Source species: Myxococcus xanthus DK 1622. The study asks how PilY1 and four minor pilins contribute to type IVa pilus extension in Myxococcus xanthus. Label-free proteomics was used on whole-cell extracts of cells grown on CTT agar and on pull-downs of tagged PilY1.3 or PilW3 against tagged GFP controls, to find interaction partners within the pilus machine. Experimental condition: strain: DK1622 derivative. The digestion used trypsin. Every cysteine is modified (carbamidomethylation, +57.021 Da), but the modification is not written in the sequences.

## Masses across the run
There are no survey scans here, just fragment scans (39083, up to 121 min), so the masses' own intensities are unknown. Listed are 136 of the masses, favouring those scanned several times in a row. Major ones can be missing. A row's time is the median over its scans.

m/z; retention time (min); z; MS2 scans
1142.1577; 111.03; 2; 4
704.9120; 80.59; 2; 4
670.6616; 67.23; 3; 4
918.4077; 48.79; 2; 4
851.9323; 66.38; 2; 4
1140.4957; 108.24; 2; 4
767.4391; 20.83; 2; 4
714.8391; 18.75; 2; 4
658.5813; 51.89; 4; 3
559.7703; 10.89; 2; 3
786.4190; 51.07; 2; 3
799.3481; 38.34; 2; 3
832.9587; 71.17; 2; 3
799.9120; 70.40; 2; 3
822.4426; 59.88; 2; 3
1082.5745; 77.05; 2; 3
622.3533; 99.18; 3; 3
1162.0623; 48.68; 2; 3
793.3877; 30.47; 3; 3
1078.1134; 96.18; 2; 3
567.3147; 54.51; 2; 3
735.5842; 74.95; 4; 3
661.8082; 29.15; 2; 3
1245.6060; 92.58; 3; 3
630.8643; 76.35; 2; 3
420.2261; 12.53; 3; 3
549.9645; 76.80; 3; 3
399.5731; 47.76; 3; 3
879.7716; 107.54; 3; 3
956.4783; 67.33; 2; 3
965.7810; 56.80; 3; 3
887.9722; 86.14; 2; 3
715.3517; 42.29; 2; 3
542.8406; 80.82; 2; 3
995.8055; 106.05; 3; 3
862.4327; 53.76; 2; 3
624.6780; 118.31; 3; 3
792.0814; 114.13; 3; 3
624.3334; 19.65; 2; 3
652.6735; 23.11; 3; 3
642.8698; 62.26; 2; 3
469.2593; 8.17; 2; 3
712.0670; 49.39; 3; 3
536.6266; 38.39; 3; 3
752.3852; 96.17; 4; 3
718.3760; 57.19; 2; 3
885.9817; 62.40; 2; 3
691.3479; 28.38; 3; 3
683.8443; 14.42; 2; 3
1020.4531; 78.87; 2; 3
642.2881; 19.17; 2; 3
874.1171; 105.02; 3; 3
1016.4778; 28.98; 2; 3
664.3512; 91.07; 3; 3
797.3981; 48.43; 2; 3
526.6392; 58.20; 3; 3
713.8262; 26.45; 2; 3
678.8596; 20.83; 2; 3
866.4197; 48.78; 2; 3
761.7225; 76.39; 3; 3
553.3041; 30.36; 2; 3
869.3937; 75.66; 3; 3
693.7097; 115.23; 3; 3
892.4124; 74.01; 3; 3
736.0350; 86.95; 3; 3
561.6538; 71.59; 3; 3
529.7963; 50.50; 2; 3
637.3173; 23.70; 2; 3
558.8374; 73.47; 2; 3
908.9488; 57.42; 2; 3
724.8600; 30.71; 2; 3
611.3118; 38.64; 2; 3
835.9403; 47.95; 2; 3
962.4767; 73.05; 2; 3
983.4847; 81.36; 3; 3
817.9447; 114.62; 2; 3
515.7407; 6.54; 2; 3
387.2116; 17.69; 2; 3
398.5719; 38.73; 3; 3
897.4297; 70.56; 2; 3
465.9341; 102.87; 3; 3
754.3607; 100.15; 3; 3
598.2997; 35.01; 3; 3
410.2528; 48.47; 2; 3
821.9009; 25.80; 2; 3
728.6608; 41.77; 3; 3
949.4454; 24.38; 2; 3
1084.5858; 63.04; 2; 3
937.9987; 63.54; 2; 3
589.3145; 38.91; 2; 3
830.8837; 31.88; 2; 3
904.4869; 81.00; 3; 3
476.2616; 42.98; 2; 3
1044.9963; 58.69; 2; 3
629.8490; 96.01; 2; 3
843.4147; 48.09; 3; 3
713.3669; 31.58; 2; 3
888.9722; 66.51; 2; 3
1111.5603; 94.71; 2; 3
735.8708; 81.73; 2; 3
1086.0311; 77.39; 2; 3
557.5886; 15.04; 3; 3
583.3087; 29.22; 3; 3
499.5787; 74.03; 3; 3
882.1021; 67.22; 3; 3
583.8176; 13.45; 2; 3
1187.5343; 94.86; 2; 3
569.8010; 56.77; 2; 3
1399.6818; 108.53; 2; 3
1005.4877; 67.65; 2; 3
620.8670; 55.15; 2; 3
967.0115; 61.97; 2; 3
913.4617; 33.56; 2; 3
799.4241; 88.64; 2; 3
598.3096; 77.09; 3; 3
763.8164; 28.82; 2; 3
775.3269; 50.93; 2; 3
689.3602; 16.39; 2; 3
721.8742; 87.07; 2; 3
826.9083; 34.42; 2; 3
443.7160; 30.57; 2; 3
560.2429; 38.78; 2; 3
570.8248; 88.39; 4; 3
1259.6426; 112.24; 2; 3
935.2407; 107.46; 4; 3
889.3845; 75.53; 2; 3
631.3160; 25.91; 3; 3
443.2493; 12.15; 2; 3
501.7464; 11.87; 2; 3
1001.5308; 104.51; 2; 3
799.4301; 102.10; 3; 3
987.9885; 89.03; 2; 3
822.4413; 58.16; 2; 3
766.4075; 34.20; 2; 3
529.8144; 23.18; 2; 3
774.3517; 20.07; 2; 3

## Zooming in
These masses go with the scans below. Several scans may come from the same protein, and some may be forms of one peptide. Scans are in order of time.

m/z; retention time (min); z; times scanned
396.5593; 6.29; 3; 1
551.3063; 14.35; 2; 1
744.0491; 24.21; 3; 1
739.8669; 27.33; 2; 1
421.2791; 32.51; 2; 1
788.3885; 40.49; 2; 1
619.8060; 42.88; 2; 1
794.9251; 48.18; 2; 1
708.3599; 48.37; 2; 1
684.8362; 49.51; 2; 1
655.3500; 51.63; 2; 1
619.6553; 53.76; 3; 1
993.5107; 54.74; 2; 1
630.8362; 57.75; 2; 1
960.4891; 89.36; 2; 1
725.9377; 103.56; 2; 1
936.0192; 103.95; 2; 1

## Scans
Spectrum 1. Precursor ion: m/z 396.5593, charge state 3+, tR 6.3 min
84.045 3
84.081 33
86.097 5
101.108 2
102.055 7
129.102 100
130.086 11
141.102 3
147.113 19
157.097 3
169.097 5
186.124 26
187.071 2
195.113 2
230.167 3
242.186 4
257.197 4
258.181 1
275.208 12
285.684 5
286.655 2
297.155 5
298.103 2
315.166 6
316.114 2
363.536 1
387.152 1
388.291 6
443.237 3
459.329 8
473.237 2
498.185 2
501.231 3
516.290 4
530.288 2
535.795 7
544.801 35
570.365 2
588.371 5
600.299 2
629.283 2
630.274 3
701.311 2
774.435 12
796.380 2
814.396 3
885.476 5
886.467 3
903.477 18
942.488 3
Sequence: VGKEGEEALKK (near certain)
From: Chemotaxis protein MotB (MXAN_0855, Q1DE07)
Matched peaks: imm. E-H2O (84.045), imm. K-NH3 (84.081), imm. L/I (86.097), imm. K (101.108), imm. E (102.055), a2+ (129.102), y1-NH3+ (130.086), y1+ (147.113), b2+ (157.097), int GK (186.124), int EG (187.071), y4++ (230.167), int LK (242.186), a3+ (257.197), y2-NH3+ (258.181), y2+ (275.208), y5-H2O++ (285.684), int GKE-H2O (297.155), int EGE-H2O (298.103), int GKE (315.166), int EGE (316.114), y10+++ (363.536), int GEEA (387.152), y3+ (388.291), y8-H2O++ (443.237), y4+ (459.329), y9++ (516.290), y10-H2O++ (535.795), y10++ (544.801), y5-H2O+ (570.365), y5+ (588.371), b6+ (600.299), y7+ (774.435), y8-H2O+ (885.476), y8+ (903.477)

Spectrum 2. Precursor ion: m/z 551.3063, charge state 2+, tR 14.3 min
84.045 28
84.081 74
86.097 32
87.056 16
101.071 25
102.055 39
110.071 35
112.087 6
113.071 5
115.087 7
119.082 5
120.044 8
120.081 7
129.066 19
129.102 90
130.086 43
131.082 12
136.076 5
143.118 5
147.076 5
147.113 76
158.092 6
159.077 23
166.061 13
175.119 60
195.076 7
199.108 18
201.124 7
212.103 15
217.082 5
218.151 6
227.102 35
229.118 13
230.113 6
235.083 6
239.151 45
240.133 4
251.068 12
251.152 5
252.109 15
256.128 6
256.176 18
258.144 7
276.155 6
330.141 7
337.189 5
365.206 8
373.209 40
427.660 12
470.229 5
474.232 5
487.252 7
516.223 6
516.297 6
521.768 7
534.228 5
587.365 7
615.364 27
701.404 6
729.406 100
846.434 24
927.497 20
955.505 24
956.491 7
Sequence: VRPYVNPEK (near certain)
From: S1 RNA binding domain protein (MXAN_1391, Q1DCH5)
Matched peaks: imm. E-H2O (84.045), imm. K-NH3 (84.081), imm. N (87.056), imm. E (102.055), imm. R-NH3 (112.087), y1-H2O+ (129.102), y1-NH3+ (130.086), imm. Y (136.076), y1+ (147.113), b2-NH3+ (239.151), b2+ (256.176), y2-H2O+ (258.144), y2+ (276.155), b6++ (365.206), y3+ (373.209), y4-NH3+ (470.229), y4+ (487.252), b4+ (516.297), a5+ (587.365), b5+ (615.364), b6+ (729.406), y7+ (846.434), b8+ (955.505)

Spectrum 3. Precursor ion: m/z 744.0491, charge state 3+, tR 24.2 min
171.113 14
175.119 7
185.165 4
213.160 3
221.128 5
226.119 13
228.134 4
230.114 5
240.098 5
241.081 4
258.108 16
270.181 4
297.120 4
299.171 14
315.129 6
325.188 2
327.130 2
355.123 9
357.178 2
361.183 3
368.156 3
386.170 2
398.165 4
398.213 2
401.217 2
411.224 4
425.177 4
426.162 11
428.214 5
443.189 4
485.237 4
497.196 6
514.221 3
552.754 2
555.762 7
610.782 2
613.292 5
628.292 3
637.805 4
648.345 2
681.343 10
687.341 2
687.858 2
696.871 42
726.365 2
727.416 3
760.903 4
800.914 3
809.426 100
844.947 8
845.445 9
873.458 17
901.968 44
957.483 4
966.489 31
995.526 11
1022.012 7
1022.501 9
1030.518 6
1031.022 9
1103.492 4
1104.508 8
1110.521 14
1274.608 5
Sequence: AVQEGGAPQPSGRPPVGGATGPSR (near certain)
From: S1 RNA binding domain protein (MXAN_1391, Q1DCH5)
Matched peaks: b2+ (171.113), y1+ (175.119), int PQ (226.119), int VQ (228.134), int GAT (230.114), int QE-H2O (240.098), int QE (258.108), int QEG-H2O (297.120), b3+ (299.171), int QEG (315.129), int VQE (357.178), y4-H2O+ (398.213), y9++ (401.217), b4+ (428.214), b5+ (485.237), b7+ (613.292), y14++ (648.345), y15++ (696.871), y16++ (760.903), y17-NH3++ (800.914), y17++ (809.426), y18++ (844.947), y18++ isotope (845.445), y19++ (873.458), y20++ (901.968), y21-H2O++ (957.483), y21++ (966.489), y11+ (995.526), y22-NH3++ (1022.012), y22++ (1030.518), y22++ isotope (1031.022)

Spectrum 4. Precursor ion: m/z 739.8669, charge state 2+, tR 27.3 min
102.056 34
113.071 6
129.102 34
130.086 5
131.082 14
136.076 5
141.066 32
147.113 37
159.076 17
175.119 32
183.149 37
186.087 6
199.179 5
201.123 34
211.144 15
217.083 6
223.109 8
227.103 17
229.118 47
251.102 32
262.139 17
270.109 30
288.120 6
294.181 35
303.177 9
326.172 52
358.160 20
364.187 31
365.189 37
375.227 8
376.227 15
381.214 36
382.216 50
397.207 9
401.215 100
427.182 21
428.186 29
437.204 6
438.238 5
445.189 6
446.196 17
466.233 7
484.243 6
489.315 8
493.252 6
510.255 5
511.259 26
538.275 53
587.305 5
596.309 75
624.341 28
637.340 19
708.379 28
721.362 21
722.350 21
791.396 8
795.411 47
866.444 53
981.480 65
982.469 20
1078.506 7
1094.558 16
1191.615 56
Sequence: GTEPLDASAVHPER (near certain)
From: S1 RNA binding domain protein (MXAN_1391, Q1DCH5)
Matched peaks: imm. E (102.056), a2+ (131.082), b2-H2O+ (141.066), b2+ (159.076), y1+ (175.119), int PL-CO (183.149), int LD-CO (201.123), int PL (211.144), int EP (227.103), int LD (229.118), b3-H2O+ (270.109), b3+ (288.120), int PLD (326.172), int PLDA (397.207), y3+ (401.215), int PLDAS (484.243), y4+ (538.275), y11-H2O++ (587.305), y11++ (596.309), y5+ (637.340), y6+ (708.379), y7+ (795.411), y8+ (866.444), y9+ (981.480), b11+ (1078.506), y10+ (1094.558), y11+ (1191.615)

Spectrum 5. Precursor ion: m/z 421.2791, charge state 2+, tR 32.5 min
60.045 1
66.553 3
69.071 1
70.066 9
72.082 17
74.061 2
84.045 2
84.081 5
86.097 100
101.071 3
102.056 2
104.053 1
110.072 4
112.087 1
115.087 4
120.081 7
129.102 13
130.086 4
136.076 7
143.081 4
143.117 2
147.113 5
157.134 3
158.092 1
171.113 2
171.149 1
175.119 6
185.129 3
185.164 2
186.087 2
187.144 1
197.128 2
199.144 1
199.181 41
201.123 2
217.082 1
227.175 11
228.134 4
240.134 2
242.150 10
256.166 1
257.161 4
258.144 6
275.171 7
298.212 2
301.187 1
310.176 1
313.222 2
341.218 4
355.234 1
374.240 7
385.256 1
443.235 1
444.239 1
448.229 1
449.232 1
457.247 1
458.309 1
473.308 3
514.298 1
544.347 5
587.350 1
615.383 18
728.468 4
Sequence: LLAAVVQK (near certain)
From: S1 RNA binding domain protein (MXAN_1391, Q1DCH5)
Matched peaks: imm. V (72.082), imm. Q-NH3 (84.045), imm. K-NH3 (84.081), imm. L/I (86.097), imm. Q (101.071), int AA-CO (115.087), y1-H2O+ (129.102), y1-NH3+ (130.086), int AA (143.081), int AV-CO (143.117), y1+ (147.113), int LA-CO (157.134), int AV (171.113), int VV-CO (171.149), int LA (185.129), int VV (199.144), a2+ (199.181), b2+ (227.175), int VQ (228.134), int AAV (242.150), int LAA (256.166), y2-H2O+ (257.161), y2-NH3+ (258.144), y2+ (275.171), b3+ (298.212), int AAVV (341.218), int LAAV (355.234), y3+ (374.240), y4+ (473.308), y5+ (544.347), y6+ (615.383), y7+ (728.468)

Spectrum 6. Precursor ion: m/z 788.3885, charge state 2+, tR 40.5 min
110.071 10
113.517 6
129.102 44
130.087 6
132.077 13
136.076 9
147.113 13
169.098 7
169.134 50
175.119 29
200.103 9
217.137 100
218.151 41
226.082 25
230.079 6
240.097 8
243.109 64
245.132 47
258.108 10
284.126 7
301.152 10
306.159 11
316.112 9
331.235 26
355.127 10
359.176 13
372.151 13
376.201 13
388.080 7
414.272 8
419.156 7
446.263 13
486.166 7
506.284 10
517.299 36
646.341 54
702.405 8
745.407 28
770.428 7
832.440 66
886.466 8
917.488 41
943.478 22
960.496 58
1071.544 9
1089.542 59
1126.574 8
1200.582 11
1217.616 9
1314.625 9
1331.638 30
Sequence: IMNQEQSVEADIAK (near certain)
From: Uncharacterized protein (MXAN_4602, Q1D3K3)
Matched peaks: y1-H2O+ (129.102), y1-NH3+ (130.087), y1+ (147.113), a2+ (217.137), y2+ (218.151), int QE-H2O (240.097), int NQ (243.109), b2+ (245.132), int QE (258.108), int EAD (316.112), y3+ (331.235), b3+ (359.176), int NQE (372.151), y4+ (446.263), y5+ (517.299), y6+ (646.341), y7+ (745.407), y8+ (832.440), y9-NH3+ (943.478), y9+ (960.496), y10-H2O+ (1071.544), y10+ (1089.542), y11-NH3+ (1200.582), y11+ (1217.616), y12-NH3+ (1314.625), y12+ (1331.638)

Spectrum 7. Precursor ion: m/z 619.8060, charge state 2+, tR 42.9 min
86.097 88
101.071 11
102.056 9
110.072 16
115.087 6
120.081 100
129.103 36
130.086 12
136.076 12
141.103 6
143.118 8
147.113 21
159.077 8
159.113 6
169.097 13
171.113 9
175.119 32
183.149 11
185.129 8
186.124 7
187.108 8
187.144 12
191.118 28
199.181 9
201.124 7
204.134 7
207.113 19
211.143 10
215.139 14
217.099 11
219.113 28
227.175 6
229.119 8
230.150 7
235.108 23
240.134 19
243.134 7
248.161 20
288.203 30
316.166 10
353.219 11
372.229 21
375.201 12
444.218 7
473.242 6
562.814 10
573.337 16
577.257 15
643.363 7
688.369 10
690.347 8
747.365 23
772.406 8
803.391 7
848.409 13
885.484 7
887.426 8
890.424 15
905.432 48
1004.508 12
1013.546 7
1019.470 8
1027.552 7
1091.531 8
Sequence: FSVGTGLSDAER (near certain)
From: DNA ligase, ATP-dependent (MXAN_0615, Q1DEP0)
Matched peaks: imm. L/I (86.097), imm. E (102.056), imm. F (120.081), int GL-CO (143.118), int GT (159.077), int SV-CO (159.113), int SV-H2O (169.097), int GL (171.113), y1+ (175.119), int SV (187.108), int LS (201.124), a2+ (207.113), b2-H2O+ (217.099), b2+ (235.108), b3-H2O+ (316.166), y3+ (375.201), y9-H2O++ (444.218), y5+ (577.257), y6+ (690.347), y7+ (747.365), y8+ (848.409), y9-H2O+ (887.426), y9+ (905.432), y10+ (1004.508), y11+ (1091.531)

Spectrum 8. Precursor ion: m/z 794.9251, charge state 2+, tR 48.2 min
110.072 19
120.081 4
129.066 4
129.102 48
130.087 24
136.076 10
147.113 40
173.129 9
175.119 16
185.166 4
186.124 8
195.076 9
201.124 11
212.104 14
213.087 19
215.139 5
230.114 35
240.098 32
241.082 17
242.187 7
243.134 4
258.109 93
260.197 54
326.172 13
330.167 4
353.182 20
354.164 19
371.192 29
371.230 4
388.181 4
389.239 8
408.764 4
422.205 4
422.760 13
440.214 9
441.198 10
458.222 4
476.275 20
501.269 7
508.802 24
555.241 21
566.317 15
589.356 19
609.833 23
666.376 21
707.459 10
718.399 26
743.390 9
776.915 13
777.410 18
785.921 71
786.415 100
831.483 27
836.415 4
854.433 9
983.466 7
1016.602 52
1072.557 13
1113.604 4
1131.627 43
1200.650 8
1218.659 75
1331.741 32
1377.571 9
Sequence: QEISDGKIELSELK (near certain)
From: Chemotaxis protein MotB (MXAN_0855, Q1DE07)
Matched peaks: y1-H2O+ (129.102), y1-NH3+ (130.087), y1+ (147.113), int IS-CO (173.129), int GK (186.124), int IS (201.124), int EI-CO (215.139), a2+ (230.114), b2-H2O+ (240.098), b2-NH3+ (241.082), y2-H2O+ (242.187), int EI (243.134), b2+ (258.109), y2+ (260.197), int EIS (330.167), b3-H2O+ (353.182), b3-NH3+ (354.164), b3+ (371.192), y3-H2O+ (371.230), int SDGK (388.181), y3+ (389.239), b4-H2O+ (440.214), b4-NH3+ (441.198), b4+ (458.222), y4+ (476.275), y9++ (508.802), b5-H2O+ (555.241), y10++ (566.317), y5+ (589.356), y11++ (609.833), y12++ (666.376), y6+ (718.399), precursor-H2O++ (785.921), precursor-NH3++ (786.415), y7+ (831.483), b8-NH3+ (854.433), b9-NH3+ (983.466), y9+ (1016.602), y10+ (1131.627), y11-H2O+ (1200.650), y11+ (1218.659), y12+ (1331.741)

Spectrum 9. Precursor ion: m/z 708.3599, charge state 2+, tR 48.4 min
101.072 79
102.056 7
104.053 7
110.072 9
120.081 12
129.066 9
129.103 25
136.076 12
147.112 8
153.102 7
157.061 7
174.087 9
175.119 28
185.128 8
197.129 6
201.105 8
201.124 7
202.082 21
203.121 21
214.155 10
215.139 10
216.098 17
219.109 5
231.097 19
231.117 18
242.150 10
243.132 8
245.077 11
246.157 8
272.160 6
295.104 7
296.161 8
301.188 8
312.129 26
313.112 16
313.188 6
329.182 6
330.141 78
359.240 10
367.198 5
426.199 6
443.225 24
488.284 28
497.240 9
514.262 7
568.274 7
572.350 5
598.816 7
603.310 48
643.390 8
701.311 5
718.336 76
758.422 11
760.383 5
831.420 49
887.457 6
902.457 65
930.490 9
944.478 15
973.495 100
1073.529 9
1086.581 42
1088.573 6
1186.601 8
Sequence: NSQLAALN[Deamidated]DELAR (near certain)
From: Chemotaxis protein MotB (MXAN_0855, Q1DE07)
Matched peaks: imm. Q (101.072), imm. E (102.056), a2+ (174.087), y1+ (175.119), int LA (185.128), b2+ (202.082), int QL-CO (214.155), int EL-CO (215.139), int SQ (216.098), int QL (242.150), int EL (243.132), int DE (245.077), y2+ (246.157), b3-H2O+ (312.129), b3-NH3+ (313.112), int QLA (313.188), int SQL (329.182), b3+ (330.141), y3+ (359.240), b4-NH3+ (426.199), b4+ (443.225), y4+ (488.284), b5-NH3+ (497.240), b5+ (514.262), b6-NH3+ (568.274), y11-H2O++ (598.816), y5+ (603.310), y6-NH3+ (701.311), y6+ (718.336), y7+ (831.420), y8+ (902.457), y9+ (973.495), y10+ (1086.581)

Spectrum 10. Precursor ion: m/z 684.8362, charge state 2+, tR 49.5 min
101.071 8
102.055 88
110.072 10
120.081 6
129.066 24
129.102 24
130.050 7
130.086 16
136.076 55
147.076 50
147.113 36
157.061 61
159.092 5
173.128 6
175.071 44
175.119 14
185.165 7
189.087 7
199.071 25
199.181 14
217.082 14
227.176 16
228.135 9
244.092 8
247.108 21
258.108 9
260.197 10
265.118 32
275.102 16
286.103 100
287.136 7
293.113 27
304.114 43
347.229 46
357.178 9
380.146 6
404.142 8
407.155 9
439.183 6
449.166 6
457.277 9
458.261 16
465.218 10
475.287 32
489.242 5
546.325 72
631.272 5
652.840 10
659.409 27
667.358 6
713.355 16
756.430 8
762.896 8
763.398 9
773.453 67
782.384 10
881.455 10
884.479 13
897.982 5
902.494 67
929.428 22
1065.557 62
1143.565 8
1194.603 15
Sequence: SSEYENLAQSLK (near certain)
From: Chemotaxis protein MotB (MXAN_0855, Q1DE07)
Matched peaks: imm. Q (101.071), imm. E (102.055), y1-H2O+ (129.102), y1-NH3+ (130.086), imm. Y (136.076), a2+ (147.076), y1+ (147.113), b2-H2O+ (157.061), b2+ (175.071), int SE-CO (189.087), int SE-H2O (199.071), int SE (217.082), int NL (228.135), int EN (244.092), y2+ (260.197), int EY-CO (265.118), int EY-H2O (275.102), b3-H2O+ (286.103), int AQS (287.136), int EY (293.113), b3+ (304.114), y3+ (347.229), int ENL (357.178), int SEY (380.146), int YEN (407.155), b4-H2O+ (449.166), y4-H2O+ (457.277), y4-NH3+ (458.261), y4+ (475.287), y5+ (546.325), y6+ (659.409), y7-NH3+ (756.430), y7+ (773.453), y8-H2O+ (884.479), y8+ (902.494), y9+ (1065.557), y10+ (1194.603)

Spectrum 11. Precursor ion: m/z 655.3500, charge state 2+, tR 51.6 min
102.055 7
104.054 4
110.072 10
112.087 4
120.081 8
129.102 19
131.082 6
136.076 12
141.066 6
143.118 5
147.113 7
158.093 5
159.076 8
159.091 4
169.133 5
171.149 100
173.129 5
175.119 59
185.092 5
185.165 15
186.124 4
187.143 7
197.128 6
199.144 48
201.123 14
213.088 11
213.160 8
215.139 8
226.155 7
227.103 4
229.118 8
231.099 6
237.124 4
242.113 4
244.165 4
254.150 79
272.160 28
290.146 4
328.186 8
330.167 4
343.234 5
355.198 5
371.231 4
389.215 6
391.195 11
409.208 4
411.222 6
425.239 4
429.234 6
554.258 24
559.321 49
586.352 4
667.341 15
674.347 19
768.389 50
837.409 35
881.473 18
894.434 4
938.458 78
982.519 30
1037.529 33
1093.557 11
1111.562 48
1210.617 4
Sequence: VVETLTLYSER (very likely)
From: S1 RNA binding domain protein (MXAN_1391, Q1DCH5)
Matched peaks: imm. E (102.055), imm. R-NH3 (112.087), imm. Y (136.076), y1-NH3+ (158.093), a2+ (171.149), y1+ (175.119), int TL-CO (187.143), int TL-H2O (197.128), b2+ (199.144), int VE-CO (201.123), int ET-H2O (213.088), int TL (215.139), int VE (229.118), int ET (231.099), b3+ (328.186), int VET (330.167), y3+ (391.195), b4-H2O+ (411.222), b4+ (429.234), y4+ (554.258), y5+ (667.341), y6+ (768.389), y7+ (881.473), y8+ (982.519), y9-H2O+ (1093.557), y9+ (1111.562)
Likely co-fragmented peptide: GTIVTYDGIVDR/2 at m/z 654.84, with b2+ (159.076), b3+ (272.160), y2+ (290.146), b4+ (371.231), y3+ (389.215), y5+ (559.321), y6+ (674.347), y7+ (837.409), y8+ (938.458), y9+ (1037.529)

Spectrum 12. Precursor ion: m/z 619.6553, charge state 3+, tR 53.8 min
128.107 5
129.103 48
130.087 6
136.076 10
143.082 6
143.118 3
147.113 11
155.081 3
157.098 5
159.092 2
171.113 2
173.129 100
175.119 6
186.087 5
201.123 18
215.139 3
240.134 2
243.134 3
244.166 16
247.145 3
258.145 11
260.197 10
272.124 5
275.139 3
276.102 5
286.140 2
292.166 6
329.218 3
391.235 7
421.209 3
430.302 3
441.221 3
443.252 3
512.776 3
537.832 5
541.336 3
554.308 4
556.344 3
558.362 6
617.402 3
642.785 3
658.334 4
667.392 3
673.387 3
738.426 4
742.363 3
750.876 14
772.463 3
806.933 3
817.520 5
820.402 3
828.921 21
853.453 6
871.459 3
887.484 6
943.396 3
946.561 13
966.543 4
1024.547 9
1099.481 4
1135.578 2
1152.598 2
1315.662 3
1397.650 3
Sequence: SIGVGQYQHDVDQGLLK (near certain)
From: S1 RNA binding domain protein (MXAN_1391, Q1DCH5)
Matched peaks: y1-H2O+ (129.103), y1-NH3+ (130.087), imm. Y (136.076), int IG-CO (143.118), y1+ (147.113), int GV (157.098), int IG (171.113), a2+ (173.129), int GQ (186.087), b2+ (201.123), b3-H2O+ (240.134), b3+ (258.145), y2+ (260.197), y4+ (430.302), y9++ (512.776), y5-NH3+ (541.336), y5+ (558.362), y11++ (658.334), y6+ (673.387), y13-NH3++ (742.363), y13++ (750.876), y7+ (772.463), y15-NH3++ (820.402), y15++ (828.921), y8+ (887.484), y9+ (1024.547), y10-NH3+ (1135.578), y10+ (1152.598), y11+ (1315.662)

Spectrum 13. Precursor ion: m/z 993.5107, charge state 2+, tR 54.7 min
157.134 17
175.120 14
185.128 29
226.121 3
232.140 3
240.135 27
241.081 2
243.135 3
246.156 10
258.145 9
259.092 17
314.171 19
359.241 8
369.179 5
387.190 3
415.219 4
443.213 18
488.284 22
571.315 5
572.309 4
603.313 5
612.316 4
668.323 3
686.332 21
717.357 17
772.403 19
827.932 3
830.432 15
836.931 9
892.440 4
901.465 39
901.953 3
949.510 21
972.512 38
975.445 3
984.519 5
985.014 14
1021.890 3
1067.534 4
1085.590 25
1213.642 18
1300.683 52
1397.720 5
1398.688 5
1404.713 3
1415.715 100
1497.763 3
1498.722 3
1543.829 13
Compared with scan 9, the neutral mass is about 570.30 Da heavier. The peaks in common include that scan's y1+, y2+, y3+, y4+ and y5+. Moved by the same mass: that scan's y9+ to 1543.829 (y14+ here).
Sequence: ALEEKN[Deamidated]SQLAALNDELAR (near certain)
From: Chemotaxis protein MotB (MXAN_0855, Q1DE07)
Matched peaks: a2+ (157.134), y1+ (175.120), b2+ (185.128), int EK-H2O (240.135), int EE-H2O (241.081), int LE (243.135), y2+ (246.156), int EK (258.145), int EE (259.092), b3+ (314.171), y3+ (359.241), int EEK-H2O (369.179), int EEK (387.190), a4+ (415.219), b4+ (443.213), y4+ (488.284), b5+ (571.315), y5+ (603.313), b6-H2O+ (668.323), b6+ (686.332), y6+ (717.357), y14++ (772.403), y15-H2O++ (827.932), y7+ (830.432), y15++ (836.931), y16-H2O++ (892.440), y8+ (901.465), y9+ (972.512), precursor-H2O++ (984.519), precursor-NH3++ (985.014), b10-H2O+ (1067.534), y10+ (1085.590), y11+ (1213.642), y12+ (1300.683), y13-H2O+ (1397.720), y13-NH3+ (1398.688), y13+ (1415.715), b14+ (1498.722), y14+ (1543.829)

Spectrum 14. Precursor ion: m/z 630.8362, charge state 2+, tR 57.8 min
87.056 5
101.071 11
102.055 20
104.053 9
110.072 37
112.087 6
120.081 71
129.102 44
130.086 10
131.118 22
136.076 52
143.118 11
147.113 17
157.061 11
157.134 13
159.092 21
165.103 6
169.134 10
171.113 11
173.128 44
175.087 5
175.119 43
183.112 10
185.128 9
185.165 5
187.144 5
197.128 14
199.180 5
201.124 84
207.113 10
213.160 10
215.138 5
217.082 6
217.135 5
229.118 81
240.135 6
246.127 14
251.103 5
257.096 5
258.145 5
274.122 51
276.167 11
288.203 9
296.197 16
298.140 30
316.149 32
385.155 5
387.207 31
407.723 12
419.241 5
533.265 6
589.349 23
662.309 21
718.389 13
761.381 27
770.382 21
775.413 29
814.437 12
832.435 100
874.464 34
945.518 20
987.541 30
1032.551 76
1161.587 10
Sequence: VESLGGEGLMLR (near certain)
From: DNA ligase, ATP-dependent (MXAN_0615, Q1DEP0)
Matched peaks: imm. E (102.055), imm. M (104.053), imm. R-NH3 (112.087), int LG-CO (143.118), int LG (171.113), y1+ (175.119), a2+ (201.124), int ES (217.082), b2+ (229.118), int SLG-H2O (240.135), int SLG (258.145), y2+ (288.203), b3-H2O+ (298.140), b3+ (316.149), y3+ (419.241), y5+ (589.349), y6+ (718.389), y7+ (775.413), y8+ (832.435), y9+ (945.518), y10+ (1032.551), y11+ (1161.587)

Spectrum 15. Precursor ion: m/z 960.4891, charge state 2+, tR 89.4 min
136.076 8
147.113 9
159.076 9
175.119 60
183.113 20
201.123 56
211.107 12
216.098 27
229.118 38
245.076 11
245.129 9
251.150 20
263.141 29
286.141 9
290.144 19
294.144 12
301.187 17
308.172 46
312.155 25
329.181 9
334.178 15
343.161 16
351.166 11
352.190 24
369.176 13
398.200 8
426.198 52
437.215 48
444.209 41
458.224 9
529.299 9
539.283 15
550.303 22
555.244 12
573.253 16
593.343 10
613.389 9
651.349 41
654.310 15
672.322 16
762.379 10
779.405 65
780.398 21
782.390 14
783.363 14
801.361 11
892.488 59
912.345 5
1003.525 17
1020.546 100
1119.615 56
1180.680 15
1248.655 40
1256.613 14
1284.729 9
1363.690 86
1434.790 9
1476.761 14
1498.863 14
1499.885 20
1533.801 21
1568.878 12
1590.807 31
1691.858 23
Sequence: EVTGGLDEVQIQTLFDR (toss-up) / EVTGGLDEVQIQTIFDR (toss-up)
The I/L forms fit the peaks equally well.
From: S1 RNA binding domain protein (MXAN_1391, Q1DCH5)
Matched peaks, assuming the first: int TG (159.076), y1+ (175.119), a2+ (201.123), b2-H2O+ (211.107), int TGG (216.098), b2+ (229.118), int DE (245.076), int GLD (286.141), y2+ (290.144), b3-H2O+ (312.155), int TGGL (329.181), int GGLD (343.161), b4-H2O+ (369.176), b5-H2O+ (426.198), y3+ (437.215), b5+ (444.209), b6-H2O+ (539.283), y4+ (550.303), y5+ (651.349), b7-H2O+ (654.310), b7+ (672.322), y6-NH3+ (762.379), y6+ (779.405), b8+ (801.361), y7+ (892.488), y8-NH3+ (1003.525), y8+ (1020.546), y9+ (1119.615), y10+ (1248.655), y11+ (1363.690), y12+ (1476.761), y13+ (1533.801), y14+ (1590.807), y15+ (1691.858)

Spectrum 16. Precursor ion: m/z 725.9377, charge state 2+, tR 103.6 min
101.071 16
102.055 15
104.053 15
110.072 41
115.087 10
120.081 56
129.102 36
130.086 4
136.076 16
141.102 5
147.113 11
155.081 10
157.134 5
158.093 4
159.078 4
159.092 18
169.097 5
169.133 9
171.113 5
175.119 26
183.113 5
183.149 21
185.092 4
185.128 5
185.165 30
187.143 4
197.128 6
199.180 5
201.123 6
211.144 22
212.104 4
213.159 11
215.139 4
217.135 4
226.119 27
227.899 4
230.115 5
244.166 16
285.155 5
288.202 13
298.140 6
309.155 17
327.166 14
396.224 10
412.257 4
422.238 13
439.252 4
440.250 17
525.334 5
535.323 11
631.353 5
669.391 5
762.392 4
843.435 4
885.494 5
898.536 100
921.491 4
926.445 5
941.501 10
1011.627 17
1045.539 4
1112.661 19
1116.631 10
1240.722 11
Sequence: LPQTLPALLSELR (near certain)
From: Uncharacterized protein (MXAN_4602, Q1D3K3)
Matched peaks: imm. Q (101.071), imm. E (102.055), y1-NH3+ (158.093), y1+ (175.119), a2+ (183.149), b2+ (211.144), y2+ (288.202), int PQT-H2O (309.155), int PQT (327.166), a4+ (412.257), b4-H2O+ (422.238), b4+ (440.250), b5-H2O+ (535.323), y12++ (669.391), y8+ (898.536), y9+ (1011.627), y10+ (1112.661), y11+ (1240.722)

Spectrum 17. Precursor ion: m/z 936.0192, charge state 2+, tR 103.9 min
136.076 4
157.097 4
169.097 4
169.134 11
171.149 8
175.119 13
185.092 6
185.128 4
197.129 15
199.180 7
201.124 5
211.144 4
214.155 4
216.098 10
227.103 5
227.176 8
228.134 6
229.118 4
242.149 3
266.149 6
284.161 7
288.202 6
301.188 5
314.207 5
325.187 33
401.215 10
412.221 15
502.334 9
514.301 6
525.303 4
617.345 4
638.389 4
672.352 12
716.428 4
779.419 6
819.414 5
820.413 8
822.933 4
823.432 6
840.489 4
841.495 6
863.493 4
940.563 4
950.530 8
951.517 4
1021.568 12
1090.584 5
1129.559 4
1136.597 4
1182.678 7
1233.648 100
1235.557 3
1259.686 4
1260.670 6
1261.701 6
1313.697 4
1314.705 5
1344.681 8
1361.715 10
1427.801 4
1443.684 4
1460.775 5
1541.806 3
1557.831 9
Sequence: ILSPVQPDASFVDLLTR (near certain)
From: Uncharacterized protein (MXAN_4602, Q1D3K3)
Matched peaks: int SP-CO (157.097), int PV-CO (169.134), y1+ (175.119), int SP (185.092), int PV (197.129), a2+ (199.180), int LS (201.124), b2+ (227.176), int VQ (228.134), int DL (229.118), int SPV-H2O (266.149), int SPV (284.161), b3+ (314.207), int PVQ (325.187), int SPVQ (412.221), y4+ (502.334), b6+ (638.389), y12-H2O++ (672.352), y6+ (716.428), y14++ (779.419), y15++ (822.933), y15++ isotope (823.432), y7+ (863.493), y8+ (950.530), y9+ (1021.568), y10+ (1136.597), y11+ (1233.648), y12-NH3+ (1344.681), y12+ (1361.715), y13+ (1460.775), y14+ (1557.831)

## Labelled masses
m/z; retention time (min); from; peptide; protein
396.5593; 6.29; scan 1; VGKEGEEALKK; Chemotaxis protein MotB (Q1DE07)
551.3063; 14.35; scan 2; VRPYVNPEK; S1 RNA binding domain protein (Q1DCH5)
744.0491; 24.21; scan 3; AVQEGGAPQPSGRPPVGGATGPSR; S1 RNA binding domain protein (Q1DCH5)
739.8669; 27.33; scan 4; GTEPLDASAVHPER; S1 RNA binding domain protein (Q1DCH5)
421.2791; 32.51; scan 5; LLAAVVQK; S1 RNA binding domain protein (Q1DCH5)
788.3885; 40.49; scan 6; IMNQEQSVEADIAK; Uncharacterized protein (Q1D3K3)
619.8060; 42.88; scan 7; FSVGTGLSDAER; DNA ligase, ATP-dependent (Q1DEP0)
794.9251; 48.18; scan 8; QEISDGKIELSELK; Chemotaxis protein MotB (Q1DE07)
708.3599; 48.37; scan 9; NSQLAALN[Deamidated]DELAR; Chemotaxis protein MotB (Q1DE07)
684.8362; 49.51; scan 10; SSEYENLAQSLK; Chemotaxis protein MotB (Q1DE07)
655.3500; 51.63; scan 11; VVETLTLYSER; S1 RNA binding domain protein (Q1DCH5)
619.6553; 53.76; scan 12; SIGVGQYQHDVDQGLLK; S1 RNA binding domain protein (Q1DCH5)
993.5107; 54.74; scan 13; ALEEKN[Deamidated]SQLAALNDELAR; Chemotaxis protein MotB (Q1DE07)
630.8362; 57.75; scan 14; VESLGGEGLMLR; DNA ligase, ATP-dependent (Q1DEP0)
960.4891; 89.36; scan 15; EVTGGLDEVQIQTLFDR (I or L uncertain); S1 RNA binding domain protein (Q1DCH5)
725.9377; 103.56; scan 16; LPQTLPALLSELR; Uncharacterized protein (Q1D3K3)
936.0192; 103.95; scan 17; ILSPVQPDASFVDLLTR; Uncharacterized protein (Q1D3K3)

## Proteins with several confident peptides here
- Scans 1, 8, 9, 10 and 13: 5 peptides of Chemotaxis protein MotB (MXAN_0855, Q1DE07). These scans cover residues 89-106, 122-147 and 167-177 of its 267 residues.
- Scans 2, 3, 4, 5, 11, 12 and 15: 7 peptides of S1 RNA binding domain protein (MXAN_1391, Q1DCH5). These scans cover residues 41-57, 143-151, 343-353, 364-371, 457-473, 551-564 and 713-736 of its 783 residues.
- Scans 6, 16 and 17: 3 peptides of Uncharacterized protein (MXAN_4602, Q1D3K3). These scans cover residues 76-92, 142-154 and 227-240 of its 324 residues.
- Scans 7 and 14: 2 peptides of DNA ligase, ATP-dependent (MXAN_0615, Q1DEP0). These scans cover residues 240-251 and 305-316 of its 357 residues.